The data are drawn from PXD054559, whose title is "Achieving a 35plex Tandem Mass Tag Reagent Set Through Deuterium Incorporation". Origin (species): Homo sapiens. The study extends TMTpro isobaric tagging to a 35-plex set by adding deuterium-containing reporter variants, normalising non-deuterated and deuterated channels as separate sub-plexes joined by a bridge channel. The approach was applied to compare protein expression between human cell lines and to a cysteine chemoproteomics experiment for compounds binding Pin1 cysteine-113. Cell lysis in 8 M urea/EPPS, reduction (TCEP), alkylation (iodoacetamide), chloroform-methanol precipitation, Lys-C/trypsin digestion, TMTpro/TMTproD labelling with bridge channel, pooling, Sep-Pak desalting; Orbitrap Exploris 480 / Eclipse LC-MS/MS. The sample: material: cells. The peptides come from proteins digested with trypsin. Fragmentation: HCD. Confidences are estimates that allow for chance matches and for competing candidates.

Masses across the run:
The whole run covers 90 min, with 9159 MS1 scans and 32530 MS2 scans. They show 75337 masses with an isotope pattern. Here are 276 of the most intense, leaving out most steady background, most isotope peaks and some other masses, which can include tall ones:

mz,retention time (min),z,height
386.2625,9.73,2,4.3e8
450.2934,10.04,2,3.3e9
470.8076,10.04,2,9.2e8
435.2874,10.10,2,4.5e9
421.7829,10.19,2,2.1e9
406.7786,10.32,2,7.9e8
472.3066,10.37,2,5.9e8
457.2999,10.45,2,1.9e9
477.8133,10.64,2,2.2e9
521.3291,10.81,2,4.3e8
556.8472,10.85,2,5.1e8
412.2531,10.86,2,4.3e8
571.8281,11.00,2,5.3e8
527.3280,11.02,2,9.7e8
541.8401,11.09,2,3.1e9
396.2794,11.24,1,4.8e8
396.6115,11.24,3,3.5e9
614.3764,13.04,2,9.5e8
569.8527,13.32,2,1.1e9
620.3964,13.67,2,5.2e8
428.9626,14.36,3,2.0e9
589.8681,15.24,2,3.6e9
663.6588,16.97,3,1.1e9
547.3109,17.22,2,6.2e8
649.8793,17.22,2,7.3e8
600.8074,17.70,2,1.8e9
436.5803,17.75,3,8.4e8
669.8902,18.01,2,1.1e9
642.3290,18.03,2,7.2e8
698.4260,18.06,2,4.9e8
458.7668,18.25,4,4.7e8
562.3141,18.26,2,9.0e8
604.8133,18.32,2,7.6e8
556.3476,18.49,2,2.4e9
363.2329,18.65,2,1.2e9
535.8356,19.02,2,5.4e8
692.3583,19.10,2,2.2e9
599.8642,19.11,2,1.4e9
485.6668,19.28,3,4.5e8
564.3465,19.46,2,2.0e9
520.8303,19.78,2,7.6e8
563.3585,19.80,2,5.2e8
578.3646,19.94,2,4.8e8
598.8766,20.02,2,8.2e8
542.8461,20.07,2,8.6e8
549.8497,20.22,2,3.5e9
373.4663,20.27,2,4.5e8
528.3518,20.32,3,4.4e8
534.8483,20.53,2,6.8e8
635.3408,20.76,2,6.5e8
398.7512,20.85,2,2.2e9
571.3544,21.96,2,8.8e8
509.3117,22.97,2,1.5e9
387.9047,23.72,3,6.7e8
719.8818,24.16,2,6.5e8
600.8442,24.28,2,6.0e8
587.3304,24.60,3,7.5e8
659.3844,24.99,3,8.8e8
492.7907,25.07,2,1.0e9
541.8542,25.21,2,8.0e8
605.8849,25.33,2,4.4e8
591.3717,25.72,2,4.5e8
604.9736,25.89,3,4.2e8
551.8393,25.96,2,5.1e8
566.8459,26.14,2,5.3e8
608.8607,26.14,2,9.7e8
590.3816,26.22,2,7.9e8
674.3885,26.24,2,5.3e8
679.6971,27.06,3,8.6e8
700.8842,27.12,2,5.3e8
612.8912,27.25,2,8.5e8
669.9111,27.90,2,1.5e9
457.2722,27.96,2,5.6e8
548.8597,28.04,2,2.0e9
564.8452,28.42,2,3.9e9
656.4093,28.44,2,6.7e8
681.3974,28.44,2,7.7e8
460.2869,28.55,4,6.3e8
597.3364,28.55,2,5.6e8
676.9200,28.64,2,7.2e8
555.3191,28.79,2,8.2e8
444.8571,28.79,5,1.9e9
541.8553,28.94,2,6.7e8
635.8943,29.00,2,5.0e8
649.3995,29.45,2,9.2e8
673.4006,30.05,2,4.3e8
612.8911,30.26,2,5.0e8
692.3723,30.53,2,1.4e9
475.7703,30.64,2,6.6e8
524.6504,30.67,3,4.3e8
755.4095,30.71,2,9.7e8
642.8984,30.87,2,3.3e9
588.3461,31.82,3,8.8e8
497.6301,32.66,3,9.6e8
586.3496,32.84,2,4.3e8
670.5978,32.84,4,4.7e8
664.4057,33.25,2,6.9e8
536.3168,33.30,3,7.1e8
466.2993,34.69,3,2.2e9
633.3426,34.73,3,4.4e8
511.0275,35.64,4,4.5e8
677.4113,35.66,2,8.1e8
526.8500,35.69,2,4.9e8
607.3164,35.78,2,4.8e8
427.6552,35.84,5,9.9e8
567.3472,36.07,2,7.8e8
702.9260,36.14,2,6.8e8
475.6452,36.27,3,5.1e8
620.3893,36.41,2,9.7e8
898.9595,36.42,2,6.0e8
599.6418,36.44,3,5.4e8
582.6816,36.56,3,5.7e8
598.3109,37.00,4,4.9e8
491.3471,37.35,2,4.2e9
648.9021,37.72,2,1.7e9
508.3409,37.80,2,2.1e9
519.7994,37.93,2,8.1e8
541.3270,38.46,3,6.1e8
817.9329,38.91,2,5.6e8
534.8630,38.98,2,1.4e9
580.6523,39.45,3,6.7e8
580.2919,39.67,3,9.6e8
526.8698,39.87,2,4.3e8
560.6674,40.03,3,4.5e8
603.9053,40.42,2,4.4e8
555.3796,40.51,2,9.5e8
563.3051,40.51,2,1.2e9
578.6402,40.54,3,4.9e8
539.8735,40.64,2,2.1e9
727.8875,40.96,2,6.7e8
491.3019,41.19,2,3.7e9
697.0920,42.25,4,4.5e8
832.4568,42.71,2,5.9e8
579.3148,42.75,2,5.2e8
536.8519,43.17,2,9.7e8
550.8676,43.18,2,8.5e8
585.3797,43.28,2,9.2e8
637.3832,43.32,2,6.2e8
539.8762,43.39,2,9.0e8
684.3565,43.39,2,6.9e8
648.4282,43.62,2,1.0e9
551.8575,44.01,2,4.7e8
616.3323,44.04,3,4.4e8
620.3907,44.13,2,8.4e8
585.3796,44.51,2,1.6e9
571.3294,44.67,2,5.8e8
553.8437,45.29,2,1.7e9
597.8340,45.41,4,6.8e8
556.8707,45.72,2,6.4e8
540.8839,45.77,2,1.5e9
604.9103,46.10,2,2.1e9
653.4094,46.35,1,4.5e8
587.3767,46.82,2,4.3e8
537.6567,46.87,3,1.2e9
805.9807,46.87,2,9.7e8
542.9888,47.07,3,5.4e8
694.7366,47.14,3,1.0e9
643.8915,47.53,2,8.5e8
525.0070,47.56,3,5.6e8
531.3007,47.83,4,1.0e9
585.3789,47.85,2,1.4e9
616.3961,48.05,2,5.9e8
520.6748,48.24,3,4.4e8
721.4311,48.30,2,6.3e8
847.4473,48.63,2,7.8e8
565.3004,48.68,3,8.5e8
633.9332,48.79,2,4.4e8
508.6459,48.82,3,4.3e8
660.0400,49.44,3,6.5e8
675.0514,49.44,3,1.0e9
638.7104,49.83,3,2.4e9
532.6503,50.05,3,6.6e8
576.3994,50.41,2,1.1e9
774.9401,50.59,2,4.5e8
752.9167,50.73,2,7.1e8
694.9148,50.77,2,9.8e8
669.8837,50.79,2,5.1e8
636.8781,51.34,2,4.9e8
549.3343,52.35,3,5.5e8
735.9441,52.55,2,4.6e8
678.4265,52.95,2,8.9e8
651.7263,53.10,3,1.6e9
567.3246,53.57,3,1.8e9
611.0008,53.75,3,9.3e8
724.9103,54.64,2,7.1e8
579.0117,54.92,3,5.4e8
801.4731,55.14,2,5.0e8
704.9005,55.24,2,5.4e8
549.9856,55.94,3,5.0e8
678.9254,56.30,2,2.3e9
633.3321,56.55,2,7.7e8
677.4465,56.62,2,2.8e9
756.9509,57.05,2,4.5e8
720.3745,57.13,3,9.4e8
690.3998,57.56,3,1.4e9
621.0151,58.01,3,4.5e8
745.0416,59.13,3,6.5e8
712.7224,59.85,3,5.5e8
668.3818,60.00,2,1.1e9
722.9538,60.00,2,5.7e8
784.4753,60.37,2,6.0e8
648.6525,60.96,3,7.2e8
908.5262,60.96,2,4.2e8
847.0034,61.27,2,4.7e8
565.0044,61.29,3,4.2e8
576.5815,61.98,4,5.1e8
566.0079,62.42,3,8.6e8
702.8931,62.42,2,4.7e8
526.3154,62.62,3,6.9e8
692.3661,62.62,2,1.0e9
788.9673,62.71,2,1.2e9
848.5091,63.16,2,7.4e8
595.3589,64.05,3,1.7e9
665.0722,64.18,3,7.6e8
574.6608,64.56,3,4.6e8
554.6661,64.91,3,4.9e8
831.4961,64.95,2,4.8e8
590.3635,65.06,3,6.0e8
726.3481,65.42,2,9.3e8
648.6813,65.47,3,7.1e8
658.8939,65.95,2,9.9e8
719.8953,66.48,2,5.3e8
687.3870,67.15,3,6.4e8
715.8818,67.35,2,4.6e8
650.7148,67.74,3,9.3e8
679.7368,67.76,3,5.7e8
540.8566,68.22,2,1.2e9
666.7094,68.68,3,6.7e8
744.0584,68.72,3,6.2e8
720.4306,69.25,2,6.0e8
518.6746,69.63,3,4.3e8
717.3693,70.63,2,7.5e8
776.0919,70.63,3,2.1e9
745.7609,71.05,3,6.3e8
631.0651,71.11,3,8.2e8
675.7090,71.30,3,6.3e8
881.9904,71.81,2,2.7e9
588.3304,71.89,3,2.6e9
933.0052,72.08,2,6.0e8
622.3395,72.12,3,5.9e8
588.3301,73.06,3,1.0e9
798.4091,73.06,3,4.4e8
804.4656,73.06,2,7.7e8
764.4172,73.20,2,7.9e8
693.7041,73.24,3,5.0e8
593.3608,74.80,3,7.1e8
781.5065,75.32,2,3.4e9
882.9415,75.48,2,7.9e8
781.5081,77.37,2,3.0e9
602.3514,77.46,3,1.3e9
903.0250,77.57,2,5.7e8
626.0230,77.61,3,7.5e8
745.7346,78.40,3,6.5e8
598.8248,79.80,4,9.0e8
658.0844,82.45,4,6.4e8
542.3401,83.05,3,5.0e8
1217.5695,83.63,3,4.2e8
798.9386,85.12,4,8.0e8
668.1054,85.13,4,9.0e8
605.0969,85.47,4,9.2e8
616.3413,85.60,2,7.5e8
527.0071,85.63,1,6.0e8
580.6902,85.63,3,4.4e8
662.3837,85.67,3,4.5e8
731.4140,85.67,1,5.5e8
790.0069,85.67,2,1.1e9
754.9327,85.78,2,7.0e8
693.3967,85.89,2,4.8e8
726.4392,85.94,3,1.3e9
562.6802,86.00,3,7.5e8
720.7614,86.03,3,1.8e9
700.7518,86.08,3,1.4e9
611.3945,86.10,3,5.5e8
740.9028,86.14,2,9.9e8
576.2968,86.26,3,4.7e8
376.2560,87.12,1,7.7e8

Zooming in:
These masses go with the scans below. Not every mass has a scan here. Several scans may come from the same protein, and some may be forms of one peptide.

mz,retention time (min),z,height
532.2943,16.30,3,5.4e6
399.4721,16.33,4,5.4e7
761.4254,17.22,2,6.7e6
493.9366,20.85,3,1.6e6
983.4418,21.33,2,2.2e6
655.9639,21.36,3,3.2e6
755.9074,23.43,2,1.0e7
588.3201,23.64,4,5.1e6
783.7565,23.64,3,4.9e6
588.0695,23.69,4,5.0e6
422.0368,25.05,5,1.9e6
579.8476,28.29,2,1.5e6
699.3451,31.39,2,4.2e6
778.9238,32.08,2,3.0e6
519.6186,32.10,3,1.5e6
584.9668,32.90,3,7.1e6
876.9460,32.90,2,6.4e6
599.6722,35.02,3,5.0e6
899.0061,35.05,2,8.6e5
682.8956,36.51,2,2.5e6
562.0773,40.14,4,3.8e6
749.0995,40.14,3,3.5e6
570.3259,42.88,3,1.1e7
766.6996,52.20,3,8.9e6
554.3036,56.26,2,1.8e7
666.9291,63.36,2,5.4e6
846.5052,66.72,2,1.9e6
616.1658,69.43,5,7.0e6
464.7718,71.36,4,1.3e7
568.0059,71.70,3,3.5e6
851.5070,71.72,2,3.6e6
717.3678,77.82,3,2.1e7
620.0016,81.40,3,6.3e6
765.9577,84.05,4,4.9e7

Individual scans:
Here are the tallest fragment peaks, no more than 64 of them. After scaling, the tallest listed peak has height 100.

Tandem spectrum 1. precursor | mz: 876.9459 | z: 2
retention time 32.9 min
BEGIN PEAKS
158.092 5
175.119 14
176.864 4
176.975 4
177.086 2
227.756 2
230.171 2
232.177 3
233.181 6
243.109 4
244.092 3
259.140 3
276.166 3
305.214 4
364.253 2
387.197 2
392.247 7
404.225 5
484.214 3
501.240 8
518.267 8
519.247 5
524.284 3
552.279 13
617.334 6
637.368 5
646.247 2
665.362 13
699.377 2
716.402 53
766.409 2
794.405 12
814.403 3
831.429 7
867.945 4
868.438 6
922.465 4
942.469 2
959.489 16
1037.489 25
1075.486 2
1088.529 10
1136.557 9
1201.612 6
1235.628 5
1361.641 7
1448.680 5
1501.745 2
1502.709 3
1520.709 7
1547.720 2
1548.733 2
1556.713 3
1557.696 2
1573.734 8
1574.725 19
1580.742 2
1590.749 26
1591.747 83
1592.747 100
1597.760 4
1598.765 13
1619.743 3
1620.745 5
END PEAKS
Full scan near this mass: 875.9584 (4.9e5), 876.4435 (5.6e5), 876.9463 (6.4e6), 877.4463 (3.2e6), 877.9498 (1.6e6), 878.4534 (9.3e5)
Rank 1: [+304.2071]-SC[+57.0215]IEQDVVNQTR
How sure: 99%
From: Gametocyte-specific factor 1 (GTSF1, Q8WW33)
Marked peaks: y6 = 716.40 | b6 = 1037.49 | y8 = 959.49 | y1 = 175.12 | b3 = 665.36 | b2 = 552.28 | b4 = 794.41 | y9 = 1088.53 | b7 = 1136.56 | y4-17 = 501.24 | y4 = 518.27 | b1 = 392.25 | y11 = 1361.64 | y7 = 831.43 | parent-17(2+) = 868.44 | y5 = 617.33 | y10 = 1201.61 | a3 = 637.37 | y3 = 404.23 | b8 = 1235.63 | y1-17 = 158.09 | cleaved tag = 305.21 | parent-18(2+) = 867.95 | b5 = 922.47 | NQ internal = 243.11 | y2 = 276.17 | y2-17 = 259.14 | QD internal = 244.09 | y7-17 = 814.40 | a2 = 524.28 | y3-17 = 387.20 | y6-17 = 699.38 | a1 = 364.25 | a4 = 766.41 | y8-17 = 942.47

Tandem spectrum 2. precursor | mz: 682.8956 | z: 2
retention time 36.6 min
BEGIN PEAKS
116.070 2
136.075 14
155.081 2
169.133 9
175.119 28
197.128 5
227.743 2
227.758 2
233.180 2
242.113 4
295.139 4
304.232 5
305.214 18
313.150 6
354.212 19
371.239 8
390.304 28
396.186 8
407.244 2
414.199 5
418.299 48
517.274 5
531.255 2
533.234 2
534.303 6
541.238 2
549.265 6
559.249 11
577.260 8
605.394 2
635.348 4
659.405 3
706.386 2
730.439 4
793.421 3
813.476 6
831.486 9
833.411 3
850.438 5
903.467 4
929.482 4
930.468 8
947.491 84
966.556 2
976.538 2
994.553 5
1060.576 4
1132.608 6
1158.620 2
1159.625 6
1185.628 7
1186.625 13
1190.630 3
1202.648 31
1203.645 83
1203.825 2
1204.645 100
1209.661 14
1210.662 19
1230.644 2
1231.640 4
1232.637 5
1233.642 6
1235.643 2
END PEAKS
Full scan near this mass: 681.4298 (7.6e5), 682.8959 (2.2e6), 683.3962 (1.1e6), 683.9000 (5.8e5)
Rank 1: [+304.2071]-LPGSATYPVR
How sure: 99%
From: Suppressor of cytokine signaling 6 (SOCS6, O14544)
Marked peaks: y9 = 947.49 | b1 = 418.30 | a1 = 390.30 | y1 = 175.12 | y3-17 = 354.21 | cleaved tag = 305.21 | imm Y = 136.08 | PV-28 internal = 169.13 | b6 = 831.49 | y3 = 371.24 | y9-17 = 930.47 | PGSATY internal = 577.26 | y4 = 534.30 | PGSA internal = 313.15 | b6-18 = 813.48 | PV internal = 197.13 | PGSAT internal = 414.20 | b7 = 994.55 | y8 = 850.44 | y4-17 = 517.27 | y9-18 = 929.48 | b5 = 730.44 | PGS internal = 242.11 | y5 = 635.35 | b4 = 659.41 | y7 = 793.42 | y8-17 = 833.41 | PG internal = 155.08 | a7 = 966.56 | b7-18 = 976.54 | y6 = 706.39

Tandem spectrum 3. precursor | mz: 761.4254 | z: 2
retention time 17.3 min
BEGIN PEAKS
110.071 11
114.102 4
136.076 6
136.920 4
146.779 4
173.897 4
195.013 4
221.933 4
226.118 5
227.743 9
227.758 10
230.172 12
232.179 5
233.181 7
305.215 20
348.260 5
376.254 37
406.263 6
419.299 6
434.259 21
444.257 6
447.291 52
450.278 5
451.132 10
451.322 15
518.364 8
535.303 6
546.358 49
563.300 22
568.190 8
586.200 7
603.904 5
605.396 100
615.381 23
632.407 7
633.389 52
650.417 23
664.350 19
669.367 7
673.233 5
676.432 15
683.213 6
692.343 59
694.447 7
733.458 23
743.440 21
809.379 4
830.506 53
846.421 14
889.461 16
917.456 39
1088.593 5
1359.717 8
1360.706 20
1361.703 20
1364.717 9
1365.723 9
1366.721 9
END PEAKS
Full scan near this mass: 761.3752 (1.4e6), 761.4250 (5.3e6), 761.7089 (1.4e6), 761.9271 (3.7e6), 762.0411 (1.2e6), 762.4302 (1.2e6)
Rank 1: [+304.2071]-EEEPGAPGK[+304.2071]
How sure: 99%
From: DNA ligase 1 (LIG1, P18858)
Marked peaks: y3 = 605.40 | b3 = 692.34 | y6 = 830.51 | b6 = 917.46 | y5 = 733.46 | b2 = 563.30 | b1 = 434.26 | cleaved tag = 305.22 | a3 = 664.35 | a6 = 889.46 | y4 = 676.43 | y1 = 451.32 | b5 = 846.42 | a2 = 535.30 | a1 = 406.26 | y8 = 1088.59 | PGA internal = 226.12

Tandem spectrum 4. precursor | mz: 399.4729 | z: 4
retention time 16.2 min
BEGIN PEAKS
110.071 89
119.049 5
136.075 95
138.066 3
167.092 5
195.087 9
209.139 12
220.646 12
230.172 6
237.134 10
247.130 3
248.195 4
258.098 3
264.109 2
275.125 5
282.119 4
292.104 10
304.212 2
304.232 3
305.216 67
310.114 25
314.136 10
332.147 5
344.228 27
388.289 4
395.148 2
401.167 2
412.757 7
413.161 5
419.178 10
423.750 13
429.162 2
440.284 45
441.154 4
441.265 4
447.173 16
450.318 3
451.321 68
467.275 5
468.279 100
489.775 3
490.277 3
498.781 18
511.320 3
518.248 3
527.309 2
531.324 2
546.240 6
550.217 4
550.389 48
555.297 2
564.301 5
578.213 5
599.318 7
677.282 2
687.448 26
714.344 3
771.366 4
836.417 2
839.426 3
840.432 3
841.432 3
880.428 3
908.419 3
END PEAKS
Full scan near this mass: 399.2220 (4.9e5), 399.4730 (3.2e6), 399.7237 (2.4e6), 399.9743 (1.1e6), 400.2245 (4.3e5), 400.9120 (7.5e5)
Rank 1: [+304.2071]-YMDGHHVK[+304.2071]
How sure: 99%
From: Mitochondrial import inner membrane translocase subunit TIM50 (TIMM50, Q3ZCQ8)
Marked peaks: b1 = 468.28 | imm Y = 136.08 | imm H = 110.07 | y1 = 451.32 | cleaved tag = 305.22 | y2 = 550.39 | a1 = 440.28 | y3(2+) = 344.23 | y3 = 687.45 | DGH internal = 310.11 | y6(2+) = 498.78 | DGHH internal = 447.17 | HV-28 internal = 209.14 | HV internal = 237.13 | GH internal = 195.09 | b2 = 599.32 | y4(2+) = 412.76 | HH internal = 275.13 | GH-28 internal = 167.09 | GHH internal = 332.15 | y7(2+) = 564.30 | y5(2+) = 441.27 | MDGH internal = 441.15 | b4 = 771.37 | b5 = 908.42 | y6-18(2+) 13C = 490.28 | y6-18(2+) = 489.78 | HH-28 internal = 247.13 | b3 = 714.34 | a5 = 880.43 | y7-18(2+) = 555.30

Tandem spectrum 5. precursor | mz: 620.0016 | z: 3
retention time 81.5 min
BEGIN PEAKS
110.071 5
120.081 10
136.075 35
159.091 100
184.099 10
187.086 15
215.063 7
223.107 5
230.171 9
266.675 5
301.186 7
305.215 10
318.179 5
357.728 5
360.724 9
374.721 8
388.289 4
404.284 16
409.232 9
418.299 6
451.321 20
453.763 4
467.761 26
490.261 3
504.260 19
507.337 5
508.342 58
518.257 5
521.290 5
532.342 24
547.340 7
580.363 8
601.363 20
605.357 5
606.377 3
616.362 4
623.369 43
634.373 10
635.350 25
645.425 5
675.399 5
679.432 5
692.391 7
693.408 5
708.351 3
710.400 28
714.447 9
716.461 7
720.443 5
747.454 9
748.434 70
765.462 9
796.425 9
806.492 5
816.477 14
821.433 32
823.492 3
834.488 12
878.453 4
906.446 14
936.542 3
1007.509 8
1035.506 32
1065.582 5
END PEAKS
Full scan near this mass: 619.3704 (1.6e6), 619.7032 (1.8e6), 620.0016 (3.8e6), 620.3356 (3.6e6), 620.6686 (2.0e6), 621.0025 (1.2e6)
Rank 1: unknown

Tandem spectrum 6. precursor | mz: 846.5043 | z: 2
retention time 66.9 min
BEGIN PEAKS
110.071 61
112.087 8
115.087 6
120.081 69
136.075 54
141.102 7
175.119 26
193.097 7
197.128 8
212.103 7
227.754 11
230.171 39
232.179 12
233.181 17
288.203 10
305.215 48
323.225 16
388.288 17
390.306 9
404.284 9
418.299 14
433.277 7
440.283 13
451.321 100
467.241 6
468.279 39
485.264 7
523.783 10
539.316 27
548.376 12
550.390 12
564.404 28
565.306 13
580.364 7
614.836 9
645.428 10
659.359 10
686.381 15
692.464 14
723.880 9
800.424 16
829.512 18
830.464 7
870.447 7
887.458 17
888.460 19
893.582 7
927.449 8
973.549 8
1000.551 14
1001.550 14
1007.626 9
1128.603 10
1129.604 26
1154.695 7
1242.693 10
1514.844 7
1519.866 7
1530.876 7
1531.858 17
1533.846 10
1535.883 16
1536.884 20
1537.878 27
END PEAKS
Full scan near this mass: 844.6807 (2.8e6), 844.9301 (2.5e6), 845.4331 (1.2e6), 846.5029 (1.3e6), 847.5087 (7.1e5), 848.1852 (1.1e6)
Rank 1: [+304.2071]-YAFNSLQLK[+304.2071]
How sure: 99%
From: Inositol polyphosphate-4-phosphatase type I A (INPP4A, Q96PE3)
Marked peaks: y1 = 451.32 | imm F = 120.08 | imm Y = 136.08 | cleaved tag = 305.22 | b1 = 468.28 | y2 = 564.40 | b2 = 539.32 | b5 = 887.46 | b4 = 800.42 | b3 = 686.38 | y3 = 692.46 | b6 13C = 1001.55 | b6 = 1000.55 | a1 = 440.28 | b7 = 1128.60

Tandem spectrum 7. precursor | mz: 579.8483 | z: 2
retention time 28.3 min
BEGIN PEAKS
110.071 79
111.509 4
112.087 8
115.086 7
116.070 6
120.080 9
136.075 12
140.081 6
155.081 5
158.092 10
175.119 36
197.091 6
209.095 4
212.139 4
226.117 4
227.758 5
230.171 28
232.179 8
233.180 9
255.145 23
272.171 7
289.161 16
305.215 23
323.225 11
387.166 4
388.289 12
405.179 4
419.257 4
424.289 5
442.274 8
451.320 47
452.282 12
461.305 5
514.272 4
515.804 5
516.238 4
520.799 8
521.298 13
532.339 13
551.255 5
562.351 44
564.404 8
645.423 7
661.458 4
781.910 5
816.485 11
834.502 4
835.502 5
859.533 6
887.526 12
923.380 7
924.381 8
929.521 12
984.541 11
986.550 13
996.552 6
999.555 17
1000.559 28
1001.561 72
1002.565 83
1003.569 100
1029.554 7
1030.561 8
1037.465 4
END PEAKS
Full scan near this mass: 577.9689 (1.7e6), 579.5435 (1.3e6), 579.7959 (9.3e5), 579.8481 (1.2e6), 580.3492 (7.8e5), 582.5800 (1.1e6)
Rank 1: [+304.2071]-GGLLGGGAPR
How sure: 90%
From: Cytochrome P450 27C1 (CYP27C1, Q4G0S4)
Marked peaks: y1 = 175.12 | y2-17 = 255.15 | cleaved tag = 305.22 | b3 = 532.34 | b8 = 887.53 | b7 = 816.49 | y1-17 = 158.09 | imm R-17 = 112.09 | b4 = 645.42 | y2 = 272.17 | a8 = 859.53 | y6 = 514.27 | b2 = 419.26

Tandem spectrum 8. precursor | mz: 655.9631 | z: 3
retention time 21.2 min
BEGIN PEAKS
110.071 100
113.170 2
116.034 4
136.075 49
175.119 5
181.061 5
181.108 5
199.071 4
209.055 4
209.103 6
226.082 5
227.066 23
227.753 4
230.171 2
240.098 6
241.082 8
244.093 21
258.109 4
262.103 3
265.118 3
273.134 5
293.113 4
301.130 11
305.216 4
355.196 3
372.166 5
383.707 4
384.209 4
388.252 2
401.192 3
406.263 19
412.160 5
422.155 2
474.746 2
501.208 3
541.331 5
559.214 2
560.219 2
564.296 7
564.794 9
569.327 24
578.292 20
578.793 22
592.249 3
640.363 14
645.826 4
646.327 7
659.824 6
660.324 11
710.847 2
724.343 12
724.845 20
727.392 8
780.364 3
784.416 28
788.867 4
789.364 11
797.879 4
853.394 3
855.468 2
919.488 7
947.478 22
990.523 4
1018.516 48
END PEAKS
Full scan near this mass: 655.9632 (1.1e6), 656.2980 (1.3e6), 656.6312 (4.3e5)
Rank 1: [+304.2071]-TYASGYAHYEEQEN
How sure: 99%
From: Zinc finger protein 330 (ZNF330, Q9Y3S2)
Marked peaks: imm H = 110.07 | imm Y = 136.08 | b7 = 1018.52 | b5 = 784.42 | b2 = 569.33 | b8(2+) 13C = 578.79 | b6 = 947.48 | y2-18 = 244.09 | b10(2+) 13C = 724.85 | b8(2+) = 578.29 | b1 = 406.26 | b3 = 640.36 | b10(2+) = 724.34 | HY internal = 301.13 | b4 = 727.39 | a6 = 919.49 | EQ-18 internal = 240.10 | b9(2+) = 659.82 | AH internal = 209.10 | a2 = 541.33 | YAH internal = 372.17 | HY-28 internal = 273.13 | AH-28 internal = 181.11 | YE internal = 293.11 | b11(2+) = 788.87 | cleaved tag = 305.22 | EQ internal = 258.11 | a7 = 990.52 | y1-17 = 116.03 | y2 = 262.10 | AHYE internal = 501.21 | YE-28 internal = 265.12 | YEE internal = 422.16 | HYEE internal = 559.21

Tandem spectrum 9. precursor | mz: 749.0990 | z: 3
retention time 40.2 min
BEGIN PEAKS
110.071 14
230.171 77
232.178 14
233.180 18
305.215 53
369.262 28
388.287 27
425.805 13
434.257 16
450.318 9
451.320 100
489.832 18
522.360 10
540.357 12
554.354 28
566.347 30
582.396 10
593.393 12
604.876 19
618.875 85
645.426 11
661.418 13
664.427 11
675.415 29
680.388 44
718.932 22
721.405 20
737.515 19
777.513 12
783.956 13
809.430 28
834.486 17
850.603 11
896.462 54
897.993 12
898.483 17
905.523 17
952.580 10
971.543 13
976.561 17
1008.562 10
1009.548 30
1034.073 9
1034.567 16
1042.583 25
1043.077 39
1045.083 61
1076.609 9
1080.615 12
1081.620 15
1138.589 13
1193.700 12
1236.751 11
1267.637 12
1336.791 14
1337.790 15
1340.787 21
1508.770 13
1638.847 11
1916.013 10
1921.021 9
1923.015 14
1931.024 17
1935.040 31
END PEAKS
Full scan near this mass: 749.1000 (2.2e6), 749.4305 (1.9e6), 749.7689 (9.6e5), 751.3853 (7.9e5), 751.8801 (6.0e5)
Rank 1: [+304.2071]-K[+304.2071]LQEELSENDK[+304.2071]
How sure: 99%
From: Structural maintenance of chromosomes protein 2 (SMC2, O95347)
Marked peaks: y1 = 451.32 | b5(2+) = 618.88 | y5 = 896.46 | cleaved tag = 305.22 | y3 = 680.39 | y6 = 1009.55 | y2 = 566.35 | b6(2+) = 675.42 | b4(2+) = 554.35 | y4 = 809.43 | b1(2+) = 369.26 | b7(2+) = 718.93 | b1 = 737.52 | b3(2+) = 489.83 | b2(2+) = 425.81 | y10 = 1508.77 | y7 = 1138.59 | b10(2+) = 897.99 | y8 = 1267.64 | b2 = 850.60 | b5 = 1236.75

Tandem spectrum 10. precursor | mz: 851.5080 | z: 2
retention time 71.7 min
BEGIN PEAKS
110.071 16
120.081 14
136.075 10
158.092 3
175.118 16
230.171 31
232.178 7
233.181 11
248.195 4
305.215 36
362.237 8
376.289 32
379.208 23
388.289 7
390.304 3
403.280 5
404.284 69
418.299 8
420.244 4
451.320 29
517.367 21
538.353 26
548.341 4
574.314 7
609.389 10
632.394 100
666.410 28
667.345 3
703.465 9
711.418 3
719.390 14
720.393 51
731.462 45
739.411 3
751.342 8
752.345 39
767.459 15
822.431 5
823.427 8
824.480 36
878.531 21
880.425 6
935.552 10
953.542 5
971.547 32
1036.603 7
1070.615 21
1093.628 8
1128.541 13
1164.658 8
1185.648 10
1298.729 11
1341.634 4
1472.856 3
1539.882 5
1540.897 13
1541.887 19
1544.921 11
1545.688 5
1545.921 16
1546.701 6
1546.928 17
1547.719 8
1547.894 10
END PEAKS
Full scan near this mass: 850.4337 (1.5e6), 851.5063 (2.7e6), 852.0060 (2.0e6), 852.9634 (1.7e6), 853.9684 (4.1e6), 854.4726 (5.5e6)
Rank 1: [+304.2071]-VLDVFGTGASK[+304.2071]
How sure: 99%
From: Transmembrane protein 135 (TMEM135, Q86UB9)
Marked peaks: b3 = 632.39 | b1 = 404.28 | b4 = 731.46 | y6 = 824.48 | cleaved tag = 305.22 | a1 = 376.29 | y7 = 971.55 | y1 = 451.32 | y4 = 666.41 | y2 = 538.35 | y8 = 1070.62 | b5 = 878.53 | b2 = 517.37 | y5 = 767.46 | imm F = 120.08 | y10 = 1298.73 | y9 = 1185.65 | y3 = 609.39 | b6 = 935.55 | a4 = 703.47 | b9 = 1164.66 | b8 = 1093.63 | b7 = 1036.60 | y7-18 = 953.54

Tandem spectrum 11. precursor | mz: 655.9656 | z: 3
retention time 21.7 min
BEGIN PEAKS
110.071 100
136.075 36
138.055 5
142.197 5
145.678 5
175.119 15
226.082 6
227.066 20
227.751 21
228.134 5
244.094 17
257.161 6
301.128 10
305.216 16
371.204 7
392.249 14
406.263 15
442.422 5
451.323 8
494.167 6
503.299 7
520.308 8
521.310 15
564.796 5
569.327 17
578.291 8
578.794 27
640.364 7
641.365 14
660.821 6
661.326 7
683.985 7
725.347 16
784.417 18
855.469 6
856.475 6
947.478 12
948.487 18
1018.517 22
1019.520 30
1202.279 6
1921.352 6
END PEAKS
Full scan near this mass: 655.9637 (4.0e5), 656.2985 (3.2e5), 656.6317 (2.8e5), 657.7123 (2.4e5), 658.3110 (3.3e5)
The same precursor as scan 8 and at about the same time. Recurring here: that scan's b1, b2, b3, b5, b6, b7 and b8(2+).
Rank 1: [+304.2071]-TYASGYAHYEEQEN
How sure: 99%
From: Zinc finger protein 330 (ZNF330, Q9Y3S2)
Marked peaks: imm H = 110.07 | imm Y = 136.08 | b7 = 1018.52 | b5 = 784.42 | b2 = 569.33 | y2-18 = 244.09 | cleaved tag = 305.22 | b1 = 406.26 | b6 = 947.48 | HY internal = 301.13 | b8(2+) = 578.29 | b3 = 640.36

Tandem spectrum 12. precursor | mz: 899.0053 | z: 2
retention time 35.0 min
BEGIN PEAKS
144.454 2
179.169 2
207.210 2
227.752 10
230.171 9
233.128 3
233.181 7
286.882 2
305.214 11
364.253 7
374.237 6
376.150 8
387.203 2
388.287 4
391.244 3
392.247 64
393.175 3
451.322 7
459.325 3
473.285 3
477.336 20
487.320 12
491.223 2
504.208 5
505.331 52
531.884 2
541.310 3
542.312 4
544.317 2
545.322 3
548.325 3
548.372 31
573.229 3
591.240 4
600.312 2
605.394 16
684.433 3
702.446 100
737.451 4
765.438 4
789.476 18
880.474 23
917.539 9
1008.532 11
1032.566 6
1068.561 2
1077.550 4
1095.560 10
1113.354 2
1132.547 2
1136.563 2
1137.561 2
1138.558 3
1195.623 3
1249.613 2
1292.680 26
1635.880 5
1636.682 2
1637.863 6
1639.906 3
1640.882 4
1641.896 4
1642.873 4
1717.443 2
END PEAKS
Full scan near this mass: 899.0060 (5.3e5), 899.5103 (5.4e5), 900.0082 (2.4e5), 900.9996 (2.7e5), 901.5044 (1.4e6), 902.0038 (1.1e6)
Rank 1: [+304.2071]-SIPYDQSPGPK[+304.2071]
How sure: 99%
From: Growth hormone-inducible transmembrane protein (GHITM, Q9H3K2)
Marked peaks: y4 = 702.45 | b1 = 392.25 | b2 = 505.33 | y2 = 548.37 | y9 = 1292.68 | b5 = 880.47 | a2 = 477.34 | y5 = 789.48 | y3 = 605.39 | b2-18 = 487.32 | b6 = 1008.53 | cleaved tag = 305.21 | b7 = 1095.56 | y6 = 917.54 | PYD internal = 376.15 | y1 = 451.32 | a1 = 364.25 | y7 = 1032.57 | PYDQ internal = 504.21 | b7-18 = 1077.55 | PYDQS internal = 591.24 | y8 = 1195.62 | y4-18 = 684.43

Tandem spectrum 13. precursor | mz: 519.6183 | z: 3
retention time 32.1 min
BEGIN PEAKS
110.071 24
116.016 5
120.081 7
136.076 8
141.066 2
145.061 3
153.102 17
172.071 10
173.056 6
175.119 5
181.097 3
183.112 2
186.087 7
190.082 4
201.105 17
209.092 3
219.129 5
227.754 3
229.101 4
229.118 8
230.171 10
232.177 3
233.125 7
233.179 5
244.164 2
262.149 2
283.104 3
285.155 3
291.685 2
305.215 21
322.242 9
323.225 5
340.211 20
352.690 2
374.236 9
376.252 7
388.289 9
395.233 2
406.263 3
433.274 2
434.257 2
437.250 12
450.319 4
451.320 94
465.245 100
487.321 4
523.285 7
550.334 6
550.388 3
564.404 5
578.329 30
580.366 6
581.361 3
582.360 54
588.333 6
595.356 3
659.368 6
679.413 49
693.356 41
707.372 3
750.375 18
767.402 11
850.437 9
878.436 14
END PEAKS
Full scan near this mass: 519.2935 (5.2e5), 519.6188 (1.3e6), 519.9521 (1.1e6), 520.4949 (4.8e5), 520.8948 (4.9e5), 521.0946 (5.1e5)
Rank 1: [+304.2071]-C[+57.0215]LDGQPMK[+304.2071]
How sure: 99%
From: Polymerase delta-interacting protein 3 (POLDIP3, Q9BY77)
Marked peaks: b1 = 465.25 | y1 = 451.32 | y2 = 582.36 | y3 = 679.41 | b3 = 693.36 | b2 = 578.33 | cleaved tag = 305.22 | y3(2+) = 340.21 | b4 = 750.38 | PM-28 internal = 201.11 | b5 = 878.44 | a1 = 437.25 | a5 = 850.44 | LD internal = 229.12 | GQ internal = 186.09 | DG internal = 173.06 | a2 = 550.33 | PM internal = 229.10 | DG-28 internal = 145.06 | y2(2+) = 291.69

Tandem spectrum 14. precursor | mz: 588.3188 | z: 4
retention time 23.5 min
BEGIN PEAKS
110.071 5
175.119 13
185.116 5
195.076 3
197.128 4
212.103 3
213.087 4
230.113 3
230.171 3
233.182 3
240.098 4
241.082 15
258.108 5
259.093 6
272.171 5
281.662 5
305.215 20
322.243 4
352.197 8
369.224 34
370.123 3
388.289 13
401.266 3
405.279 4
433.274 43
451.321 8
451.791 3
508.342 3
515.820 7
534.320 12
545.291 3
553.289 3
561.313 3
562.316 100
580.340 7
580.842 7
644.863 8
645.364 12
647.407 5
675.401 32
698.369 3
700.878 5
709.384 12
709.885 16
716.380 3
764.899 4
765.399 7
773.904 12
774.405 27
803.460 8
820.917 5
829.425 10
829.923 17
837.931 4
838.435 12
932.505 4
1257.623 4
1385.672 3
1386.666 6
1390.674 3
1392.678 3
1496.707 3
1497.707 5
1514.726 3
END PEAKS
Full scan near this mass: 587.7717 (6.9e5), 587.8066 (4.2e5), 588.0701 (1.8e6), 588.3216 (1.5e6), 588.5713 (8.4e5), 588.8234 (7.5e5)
Rank 1: [+304.2071]-QELQEEEEQTK[+304.2071]PPR isolated at M+1
How sure: 99%
From: DNA ligase 1 (LIG1, P18858)
Marked peaks: b2 = 562.32 | b1 = 433.27 | y3 = 369.22 | b3 = 675.40 | y10(2+) 13C = 774.41 | cleaved tag = 305.22 | y11-17(2+) 13C = 829.92 | y9(2+) 13C = 709.89 | EE-18 internal = 241.08 | y1 = 175.12 | y9(2+) = 709.38 | y8(2+) 13C = 645.36 | y10(2+) = 773.90 | a2 = 534.32 | y11(2+) 13C = 838.44 | y11-17(2+) = 829.43 | y3-17 = 352.20 | y8(2+) = 644.86 | b4 = 803.46 | y6(2+) = 515.82 | y7(2+) 13C = 580.84 | y10-17(2+) = 765.40 | y7(2+) = 580.34 | EE internal = 259.09 | QE internal = 258.11 | y2 = 272.17 | a3 = 647.41 | y9-17(2+) = 700.88 | y3(2+) = 185.12 | a1 = 405.28 | y11(2+) = 837.93 | QE-18 internal = 240.10 | y10-18(2+) = 764.90 | b5 = 932.51 | y5(2+) = 451.79 | QT internal = 230.11 | QT-18 internal = 212.10 | b2-17 = 545.29 | y4(2+) = 401.27

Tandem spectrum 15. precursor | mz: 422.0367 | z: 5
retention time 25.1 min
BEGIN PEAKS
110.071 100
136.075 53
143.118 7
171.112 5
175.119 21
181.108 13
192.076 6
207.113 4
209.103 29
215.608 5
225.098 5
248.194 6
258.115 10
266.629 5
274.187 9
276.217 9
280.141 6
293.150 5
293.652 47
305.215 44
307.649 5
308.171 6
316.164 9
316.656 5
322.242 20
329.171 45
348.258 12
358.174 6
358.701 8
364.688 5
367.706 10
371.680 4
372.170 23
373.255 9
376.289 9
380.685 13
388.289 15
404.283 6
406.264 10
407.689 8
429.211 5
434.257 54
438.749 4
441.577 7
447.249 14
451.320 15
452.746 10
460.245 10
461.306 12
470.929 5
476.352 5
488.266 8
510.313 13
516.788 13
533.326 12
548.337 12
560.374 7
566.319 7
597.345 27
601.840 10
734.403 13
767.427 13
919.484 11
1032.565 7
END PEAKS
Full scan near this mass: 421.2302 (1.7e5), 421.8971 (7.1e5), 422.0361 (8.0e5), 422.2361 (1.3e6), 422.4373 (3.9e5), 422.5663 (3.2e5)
Rank 1: [+304.2071]-EVYAHAVLGQHSHVVR
How sure: 99%
From: Wee1-like protein kinase (WEE1, P30291)
Marked peaks: imm H = 110.07 | b1 = 434.26 | imm Y = 136.08 | cleaved tag = 305.22 | AH internal = 209.10 | y5 = 597.35 | y1 = 175.12 | y12(3+) = 447.25 | y9(2+) = 516.79 | y6 = 734.40 | y4 = 510.31 | AH-28 internal = 181.11 | b4 = 767.43 | b2 = 533.33 | y8 = 919.48 | y6(2+) = 367.71 | y8(2+) = 460.25 | b5(2+) = 452.75 | a1 = 406.26 | y11(2+) = 601.84 | y3 = 373.26 | y2 = 274.19 | y6-18(2+) = 358.70 | b6(2+) = 488.27 | y9 = 1032.57 | y10(2+) = 566.32 | AV-28 internal = 143.12 | AHA internal = 280.14 | HAV internal = 308.17 | HS internal = 225.10 | AV internal = 171.11 | y13(3+) = 470.93

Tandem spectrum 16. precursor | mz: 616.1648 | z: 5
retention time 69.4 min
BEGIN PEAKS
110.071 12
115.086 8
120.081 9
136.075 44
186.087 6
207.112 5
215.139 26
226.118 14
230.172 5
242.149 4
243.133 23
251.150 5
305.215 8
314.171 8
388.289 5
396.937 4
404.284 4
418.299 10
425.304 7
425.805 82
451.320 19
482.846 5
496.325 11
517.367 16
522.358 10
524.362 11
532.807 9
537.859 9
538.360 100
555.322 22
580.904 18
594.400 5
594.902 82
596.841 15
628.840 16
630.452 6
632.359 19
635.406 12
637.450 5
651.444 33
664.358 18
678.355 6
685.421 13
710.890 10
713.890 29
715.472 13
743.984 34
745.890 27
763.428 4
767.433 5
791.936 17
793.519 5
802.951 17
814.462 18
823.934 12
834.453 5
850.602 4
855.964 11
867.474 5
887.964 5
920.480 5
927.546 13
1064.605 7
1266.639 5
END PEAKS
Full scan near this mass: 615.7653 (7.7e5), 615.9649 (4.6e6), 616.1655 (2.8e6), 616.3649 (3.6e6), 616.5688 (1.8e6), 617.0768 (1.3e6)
Rank 1: [+304.2071]-LK[+304.2071]PQLLQGVYAM[+15.9949]GFNRPSK[+304.2071] isolated at M+1
How sure: 99%
From: ATP-dependent RNA helicase DDX19A (DDX19A, Q9NUU7) (or a close relative)
Marked peaks: b2(2+) = 425.81 | b5(2+) = 594.90 | imm Y = 136.08 | b8(2+) = 743.98 | b6(2+) = 651.44 | y10-64(2+) = 713.89 | y10(2+) = 745.89 | y7(2+) = 555.32 | y1 = 451.32 | y9-64(2+) = 632.36 | y9(2+) = 664.36 | y12-64(2+) = 791.94 | y8(2+) = 628.84 | y8-64(2+) = 596.84 | PQ internal = 226.12 | b7(2+) = 715.47 | y12(2+) = 823.93 | y3 = 635.41 | y13-64(2+) = 855.96 | b1 = 418.30 | imm F = 120.08 | cleaved tag = 305.22 | QG internal = 186.09 | b9(2+) = 793.52 | y13(2+) = 887.96 | QL internal = 242.15 | b2 = 850.60

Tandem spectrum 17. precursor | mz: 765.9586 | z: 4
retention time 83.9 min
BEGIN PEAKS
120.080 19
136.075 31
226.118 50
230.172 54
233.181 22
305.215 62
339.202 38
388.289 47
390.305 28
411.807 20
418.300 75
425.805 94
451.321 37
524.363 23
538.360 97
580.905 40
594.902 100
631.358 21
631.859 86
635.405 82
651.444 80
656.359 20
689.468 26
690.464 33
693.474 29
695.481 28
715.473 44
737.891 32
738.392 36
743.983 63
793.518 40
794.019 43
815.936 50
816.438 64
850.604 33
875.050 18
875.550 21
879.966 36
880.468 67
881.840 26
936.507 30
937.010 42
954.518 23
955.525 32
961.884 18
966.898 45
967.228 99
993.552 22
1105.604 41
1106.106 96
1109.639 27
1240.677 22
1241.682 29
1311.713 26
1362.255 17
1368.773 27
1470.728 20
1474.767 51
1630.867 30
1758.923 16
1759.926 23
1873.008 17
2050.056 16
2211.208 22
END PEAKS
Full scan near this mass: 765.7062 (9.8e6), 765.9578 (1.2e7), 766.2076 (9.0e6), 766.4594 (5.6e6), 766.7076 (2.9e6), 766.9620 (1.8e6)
Rank 1: [+304.2071]-LK[+304.2071]PQLLQGVYAMGFNRPSK[+304.2071] isolated at M+1
How sure: 99%
From: ATP-dependent RNA helicase DDX19A (DDX19A, Q9NUU7) (or a close relative)
Marked peaks: b5(2+) = 594.90 | y17(2+) 13C = 1106.11 | b2(2+) = 425.81 | y3 = 635.41 | b6(2+) = 651.44 | b1 = 418.30 | y13(2+) 13C = 880.47 | y12(2+) 13C = 816.44 | b8(2+) = 743.98 | cleaved tag = 305.22 | y10 = 1474.77 | PQ internal = 226.12 | y12(2+) = 815.94 | b7(2+) = 715.47 | b9(2+) 13C = 794.02 | y14(2+) 13C = 937.01 | y17(2+) = 1105.60 | b9(2+) = 793.52 | PQL internal = 339.20 | y1 = 451.32 | y10(2+) 13C = 738.39 | y13(2+) = 879.97 | b2 = 850.60 | y10(2+) = 737.89 | imm Y = 136.08 | y12 = 1630.87 | y14(2+) = 936.51 | y8 13C = 1241.68 | a1 = 390.31 | y7 = 1109.64 | y9 = 1311.71 | y13 13C = 1759.93 | y8 = 1240.68 | b10(2+) 13C = 875.55 | y9(2+) = 656.36 | imm F = 120.08 | b10(2+) = 875.05 | y13 = 1758.92

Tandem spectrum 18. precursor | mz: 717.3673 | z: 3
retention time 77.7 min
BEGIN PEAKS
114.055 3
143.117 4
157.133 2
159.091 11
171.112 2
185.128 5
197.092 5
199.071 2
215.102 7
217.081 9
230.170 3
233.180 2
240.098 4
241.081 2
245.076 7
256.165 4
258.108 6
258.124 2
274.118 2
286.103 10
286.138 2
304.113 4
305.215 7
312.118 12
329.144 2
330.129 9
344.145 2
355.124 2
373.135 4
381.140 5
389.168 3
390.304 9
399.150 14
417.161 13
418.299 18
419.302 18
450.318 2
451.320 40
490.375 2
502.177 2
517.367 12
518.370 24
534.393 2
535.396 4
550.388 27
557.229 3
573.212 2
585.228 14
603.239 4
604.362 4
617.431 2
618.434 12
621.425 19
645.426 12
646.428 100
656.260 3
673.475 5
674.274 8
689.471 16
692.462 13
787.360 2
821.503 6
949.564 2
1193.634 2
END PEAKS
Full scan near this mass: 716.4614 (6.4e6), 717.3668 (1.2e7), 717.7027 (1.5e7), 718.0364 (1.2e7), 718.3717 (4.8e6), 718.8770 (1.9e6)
Rank 1: [+42.0106]-ATDSWALAVDEQEAAVK[+304.2071]
How sure: 99%
From: ATP-dependent RNA helicase DDX19A (DDX19A, Q9NUU7)
Marked peaks: y1 = 451.32 | y2 = 550.39 | y3 = 621.43 | b4-18 = 399.15 | b5-18 = 585.23 | y4 = 692.46 | b4 = 417.16 | b3-18 = 312.12 | imm W = 159.09 | TDS-18 internal = 286.10 | b3 = 330.13 | b6 = 674.27 | b2 = 215.10 | cleaved tag = 305.22 | y5 = 821.50 | b2-18 = 197.09 | DEQ internal = 373.14 | TDS internal = 304.11 | ALA internal = 256.17 | b5 = 603.24 | b6-18 = 656.26 | b1 = 114.06 | a4 = 389.17 | QEA internal = 329.14 | DEQE internal = 502.18 | AVD internal = 286.14 | DEQ-18 internal = 355.12 | b7 = 787.36 | y6 = 949.56 | VDE internal = 344.15 | y8 = 1193.63

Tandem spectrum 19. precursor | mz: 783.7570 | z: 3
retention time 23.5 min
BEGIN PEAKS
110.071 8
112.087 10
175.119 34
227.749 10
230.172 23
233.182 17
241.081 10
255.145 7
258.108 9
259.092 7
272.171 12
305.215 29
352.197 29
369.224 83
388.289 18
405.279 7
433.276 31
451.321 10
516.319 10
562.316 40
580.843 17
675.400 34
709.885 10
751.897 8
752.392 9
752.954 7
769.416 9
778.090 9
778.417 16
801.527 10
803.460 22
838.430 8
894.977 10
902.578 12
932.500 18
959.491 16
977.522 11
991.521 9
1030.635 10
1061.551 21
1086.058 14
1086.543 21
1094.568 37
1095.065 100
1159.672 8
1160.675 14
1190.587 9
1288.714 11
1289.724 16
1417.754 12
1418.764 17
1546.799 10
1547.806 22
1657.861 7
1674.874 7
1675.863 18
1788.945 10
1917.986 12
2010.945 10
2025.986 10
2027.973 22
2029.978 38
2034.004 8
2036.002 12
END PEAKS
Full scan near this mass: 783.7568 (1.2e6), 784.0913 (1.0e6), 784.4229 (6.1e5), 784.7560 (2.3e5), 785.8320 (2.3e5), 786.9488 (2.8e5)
Rank 1: [+304.2071]-QELQEEEEQTK[+304.2071]PPR
How sure: 99%
From: DNA ligase 1 (LIG1, P18858)
Marked peaks: y3 = 369.22 | b2 = 562.32 | y1 = 175.12 | b3 = 675.40 | b1 = 433.28 | y3-17 = 352.20 | cleaved tag = 305.22 | b4 = 803.46 | b6 = 1061.55 | b5 = 932.50 | y9 13C = 1418.76 | y8 13C = 1289.72 | y2 = 272.17 | y5 = 902.58 | y9 = 1417.75 | y8 = 1288.71 | y10 = 1546.80 | y6 = 1030.64 | y4 = 801.53 | imm R-17 = 112.09 | b7 = 1190.59 | parent-17(3+) = 778.09 | y7 = 1159.67 | a1 = 405.28 | y2-17 = 255.15 | y11-17 = 1657.86 | y11 = 1674.87

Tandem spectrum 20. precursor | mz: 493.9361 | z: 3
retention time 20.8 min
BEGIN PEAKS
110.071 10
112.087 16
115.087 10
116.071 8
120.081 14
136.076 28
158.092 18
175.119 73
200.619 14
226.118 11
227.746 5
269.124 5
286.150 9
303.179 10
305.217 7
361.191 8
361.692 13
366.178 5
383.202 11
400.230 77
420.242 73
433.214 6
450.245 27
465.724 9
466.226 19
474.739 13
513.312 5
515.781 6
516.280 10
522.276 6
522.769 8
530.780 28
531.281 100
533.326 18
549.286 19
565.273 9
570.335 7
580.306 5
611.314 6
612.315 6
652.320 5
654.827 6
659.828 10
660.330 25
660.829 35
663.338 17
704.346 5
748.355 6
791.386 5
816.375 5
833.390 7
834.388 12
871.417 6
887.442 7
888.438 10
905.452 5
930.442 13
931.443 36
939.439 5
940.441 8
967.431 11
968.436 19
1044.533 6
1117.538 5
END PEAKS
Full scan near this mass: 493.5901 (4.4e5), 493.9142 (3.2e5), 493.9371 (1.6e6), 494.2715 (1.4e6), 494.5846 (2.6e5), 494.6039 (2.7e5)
Rank 1: [+304.2071]-DLPERDQFR
How sure: 95%
From: U3 small nucleolar ribonucleoprotein protein IMP3 (IMP3, Q9NV31)
Marked peaks: y1 = 175.12 | b1 = 420.24 | y8(2+) = 530.78 | y3 = 450.25 | y1-17 = 158.09 | b2 = 533.33 | imm R-17 = 112.09 | imm F = 120.08 | y7-17 = 930.44 | PER internal = 383.20 | y7-17(2+) = 465.72 | y4 = 565.27 | y5(2+) = 361.19 | y6-17 = 833.39 | cleaved tag = 305.22 | b6(2+) = 515.78 | y5-17 = 704.35

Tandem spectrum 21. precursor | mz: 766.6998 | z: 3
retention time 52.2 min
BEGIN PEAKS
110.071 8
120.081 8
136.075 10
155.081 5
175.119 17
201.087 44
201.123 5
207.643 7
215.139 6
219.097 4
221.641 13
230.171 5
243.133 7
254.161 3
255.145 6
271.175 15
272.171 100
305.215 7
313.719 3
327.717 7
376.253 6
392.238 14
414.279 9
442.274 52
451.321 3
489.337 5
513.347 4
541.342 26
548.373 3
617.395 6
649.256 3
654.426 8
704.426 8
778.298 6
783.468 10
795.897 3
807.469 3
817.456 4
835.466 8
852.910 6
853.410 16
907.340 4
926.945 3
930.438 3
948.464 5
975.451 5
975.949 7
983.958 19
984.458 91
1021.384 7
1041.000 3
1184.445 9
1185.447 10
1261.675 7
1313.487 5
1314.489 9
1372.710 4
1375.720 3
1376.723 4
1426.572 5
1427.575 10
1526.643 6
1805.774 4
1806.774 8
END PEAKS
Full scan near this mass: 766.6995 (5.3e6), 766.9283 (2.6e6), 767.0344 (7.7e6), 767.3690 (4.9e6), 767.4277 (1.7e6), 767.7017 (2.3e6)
Rank 1: [+304.2071]-HVLEYNEERDDFDLEA
How sure: 90%
From: U3 small nucleolar ribonucleoprotein protein IMP3 (IMP3, Q9NV31)
Marked peaks: b1 = 442.27 | y2-18 = 201.09 | b2 = 541.34 | b13(2+) = 983.96 | b2(2+) = 271.18 | b4(2+) = 392.24 | b1(2+) = 221.64 | imm Y = 136.08 | b4 = 783.47 | a1 = 414.28 | imm F = 120.08 | b3 = 654.43 | imm H = 110.07 | b3(2+) = 327.72 | b13-17(2+) 13C = 975.95 | cleaved tag = 305.22 | b11(2+) = 852.91 | b13-17(2+) = 975.45 | a2 = 513.35 | y2 = 219.10

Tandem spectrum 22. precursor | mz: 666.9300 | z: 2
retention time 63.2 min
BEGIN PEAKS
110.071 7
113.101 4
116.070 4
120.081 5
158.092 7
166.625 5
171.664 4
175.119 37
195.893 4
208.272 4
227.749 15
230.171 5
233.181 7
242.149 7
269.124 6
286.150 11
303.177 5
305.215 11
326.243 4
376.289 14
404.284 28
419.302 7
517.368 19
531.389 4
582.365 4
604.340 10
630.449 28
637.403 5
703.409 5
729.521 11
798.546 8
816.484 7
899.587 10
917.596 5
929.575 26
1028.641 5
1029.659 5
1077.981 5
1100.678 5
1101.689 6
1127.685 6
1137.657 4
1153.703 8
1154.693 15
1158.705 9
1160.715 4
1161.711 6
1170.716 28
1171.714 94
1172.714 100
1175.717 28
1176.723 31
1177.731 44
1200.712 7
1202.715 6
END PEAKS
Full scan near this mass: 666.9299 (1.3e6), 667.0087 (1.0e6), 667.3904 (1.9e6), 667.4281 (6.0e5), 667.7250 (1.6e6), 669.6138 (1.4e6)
Rank 1: [+304.2071]-VLLVSTLQR
How sure: 99%
From: Tectonin beta-propeller repeat-containing protein 2 (TECPR2, O15040)
Marked peaks: y1 = 175.12 | b1 = 404.28 | b3 = 630.45 | y8 = 929.58 | b2 = 517.37 | a1 = 376.29 | y2-17 = 286.15 | b4 = 729.52 | cleaved tag = 305.22 | b6-18 = 899.59 | y5 = 604.34 | b5-18 = 798.55 | y1-17 = 158.09 | y7 = 816.48 | y6 = 703.41 | b6 = 917.60 | y2 = 303.18 | LLV internal = 326.24

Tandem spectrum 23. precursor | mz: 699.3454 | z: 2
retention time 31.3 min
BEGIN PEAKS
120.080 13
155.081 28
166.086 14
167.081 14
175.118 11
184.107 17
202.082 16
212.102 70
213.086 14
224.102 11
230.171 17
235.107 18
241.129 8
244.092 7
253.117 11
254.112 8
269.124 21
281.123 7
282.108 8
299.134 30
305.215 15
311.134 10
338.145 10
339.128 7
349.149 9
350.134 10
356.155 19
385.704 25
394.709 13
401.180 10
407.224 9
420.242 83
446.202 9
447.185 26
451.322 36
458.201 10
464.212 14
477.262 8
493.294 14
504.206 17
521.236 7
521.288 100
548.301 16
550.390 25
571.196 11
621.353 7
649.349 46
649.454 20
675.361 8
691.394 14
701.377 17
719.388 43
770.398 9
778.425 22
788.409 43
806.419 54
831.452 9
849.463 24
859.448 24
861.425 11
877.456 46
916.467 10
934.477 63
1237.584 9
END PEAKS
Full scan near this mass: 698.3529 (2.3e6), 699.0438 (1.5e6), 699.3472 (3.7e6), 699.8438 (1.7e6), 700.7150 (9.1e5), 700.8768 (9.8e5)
Rank 1: [+304.2071]-DTPTSAGPNSF
How sure: 99%
From: PEST proteolytic signal-containing nuclear protein (PCNP, Q8WW12)
Marked peaks: b2 = 521.29 | b1 = 420.24 | PN internal = 212.10 | b7 = 934.48 | b5 = 806.42 | b6 = 877.46 | b4 = 719.39 | b5-18 = 788.41 | PNS internal = 299.13 | GP internal = 155.08 | y4-17 = 447.19 | a6 = 849.46 | b6-18 = 859.45 | a5 = 778.43 | GPN internal = 269.12 | GPNS internal = 356.16 | y2-18 = 235.11 | b4-18 = 701.38 | PN-28 internal = 184.11 | y5-17 = 504.21 | NS internal = 202.08 | cleaved tag = 305.22 | y4 = 464.21 | a4 = 691.39 | a2 = 493.29 | y1 = 166.09 | imm F = 120.08 | y2 = 253.12 | b7-18 = 916.47 | y3-17 = 350.13 | y3-18 = 349.15 | y4-18 = 446.20 | y5 = 521.24 | PNS-18 internal = 281.12

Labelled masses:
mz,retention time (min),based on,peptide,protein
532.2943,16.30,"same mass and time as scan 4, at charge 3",[+304.2071]-YMDGHHVK[+304.2071],TIMM50
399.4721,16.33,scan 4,[+304.2071]-YMDGHHVK[+304.2071],TIMM50
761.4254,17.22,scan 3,[+304.2071]-EEEPGAPGK[+304.2071],LIG1
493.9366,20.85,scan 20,[+304.2071]-DLPERDQFR,IMP3
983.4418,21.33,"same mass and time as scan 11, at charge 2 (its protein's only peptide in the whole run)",[+304.2071]-TYASGYAHYEEQEN,ZNF330 (rests on one peptide)
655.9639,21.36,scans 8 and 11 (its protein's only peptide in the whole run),[+304.2071]-TYASGYAHYEEQEN,ZNF330 (rests on one peptide)
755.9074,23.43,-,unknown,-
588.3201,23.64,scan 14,[+304.2071]-QELQEEEEQTK[+304.2071]PPR isolated at M+1,LIG1
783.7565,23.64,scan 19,[+304.2071]-QELQEEEEQTK[+304.2071]PPR,LIG1
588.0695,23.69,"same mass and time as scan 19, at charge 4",[+304.2071]-QELQEEEEQTK[+304.2071]PPR,LIG1
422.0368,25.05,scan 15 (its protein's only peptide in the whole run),[+304.2071]-EVYAHAVLGQHSHVVR,WEE1 (rests on one peptide)
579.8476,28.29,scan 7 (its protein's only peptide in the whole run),[+304.2071]-GGLLGGGAPR,CYP27C1 (rests on one peptide)
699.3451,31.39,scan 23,[+304.2071]-DTPTSAGPNSF,PCNP
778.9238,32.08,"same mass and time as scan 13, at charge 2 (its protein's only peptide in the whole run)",[+304.2071]-C[+57.0215]LDGQPMK[+304.2071],POLDIP3 (rests on one peptide)
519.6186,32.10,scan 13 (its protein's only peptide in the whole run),[+304.2071]-C[+57.0215]LDGQPMK[+304.2071],POLDIP3 (rests on one peptide)
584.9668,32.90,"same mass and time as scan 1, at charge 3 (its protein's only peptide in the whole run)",[+304.2071]-SC[+57.0215]IEQDVVNQTR,GTSF1 (rests on one peptide)
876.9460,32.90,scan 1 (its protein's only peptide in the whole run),[+304.2071]-SC[+57.0215]IEQDVVNQTR,GTSF1 (rests on one peptide)
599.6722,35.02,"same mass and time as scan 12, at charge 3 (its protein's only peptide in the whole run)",[+304.2071]-SIPYDQSPGPK[+304.2071],GHITM (rests on one peptide)
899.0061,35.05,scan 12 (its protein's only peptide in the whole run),[+304.2071]-SIPYDQSPGPK[+304.2071],GHITM (rests on one peptide)
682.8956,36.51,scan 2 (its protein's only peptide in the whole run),[+304.2071]-LPGSATYPVR,SOCS6 (rests on one peptide)
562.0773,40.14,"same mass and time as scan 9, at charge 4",[+304.2071]-K[+304.2071]LQEELSENDK[+304.2071],SMC2
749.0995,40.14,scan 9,[+304.2071]-K[+304.2071]LQEELSENDK[+304.2071],SMC2
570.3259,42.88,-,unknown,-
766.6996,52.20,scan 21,[+304.2071]-HVLEYNEERDDFDLEA,IMP3
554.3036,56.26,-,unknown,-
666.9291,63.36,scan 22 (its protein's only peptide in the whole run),[+304.2071]-VLLVSTLQR,TECPR2 (rests on one peptide)
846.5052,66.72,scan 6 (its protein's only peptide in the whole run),[+304.2071]-YAFNSLQLK[+304.2071],INPP4A (rests on one peptide)
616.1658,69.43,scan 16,[+304.2071]-LK[+304.2071]PQLLQGVYAM[+15.9949]GFNRPSK[+304.2071] isolated at M+1,DDX19A (or a close relative)
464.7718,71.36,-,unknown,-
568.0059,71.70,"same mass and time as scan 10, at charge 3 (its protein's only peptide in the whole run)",[+304.2071]-VLDVFGTGASK[+304.2071],TMEM135 (rests on one peptide)
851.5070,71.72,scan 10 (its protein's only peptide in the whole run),[+304.2071]-VLDVFGTGASK[+304.2071],TMEM135 (rests on one peptide)
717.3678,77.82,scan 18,[+42.0106]-ATDSWALAVDEQEAAVK[+304.2071],DDX19A
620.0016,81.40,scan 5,unknown,-
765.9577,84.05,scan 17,[+304.2071]-LK[+304.2071]PQLLQGVYAMGFNRPSK[+304.2071] isolated at M+1,DDX19A (or a close relative)

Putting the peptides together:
- Scans 3, 14 and 19: 2 peptides of DNA ligase 1 (LIG1, P18858). These scans cover residues 209-222 and 245-253 of its 919 residues.
- Scans 16, 17 and 18: 2 peptides of ATP-dependent RNA helicase DDX19A (DDX19A, Q9NUU7). These scans cover residues 2-18 and 98-116 of its 478 residues. 1 of the peptides could also come from a close relative.
- Scans 20 and 21: 2 peptides of U3 small nucleolar ribonucleoprotein protein IMP3 (IMP3, Q9NV31). These scans cover residues 64-72 and 169-184 of its 184 residues.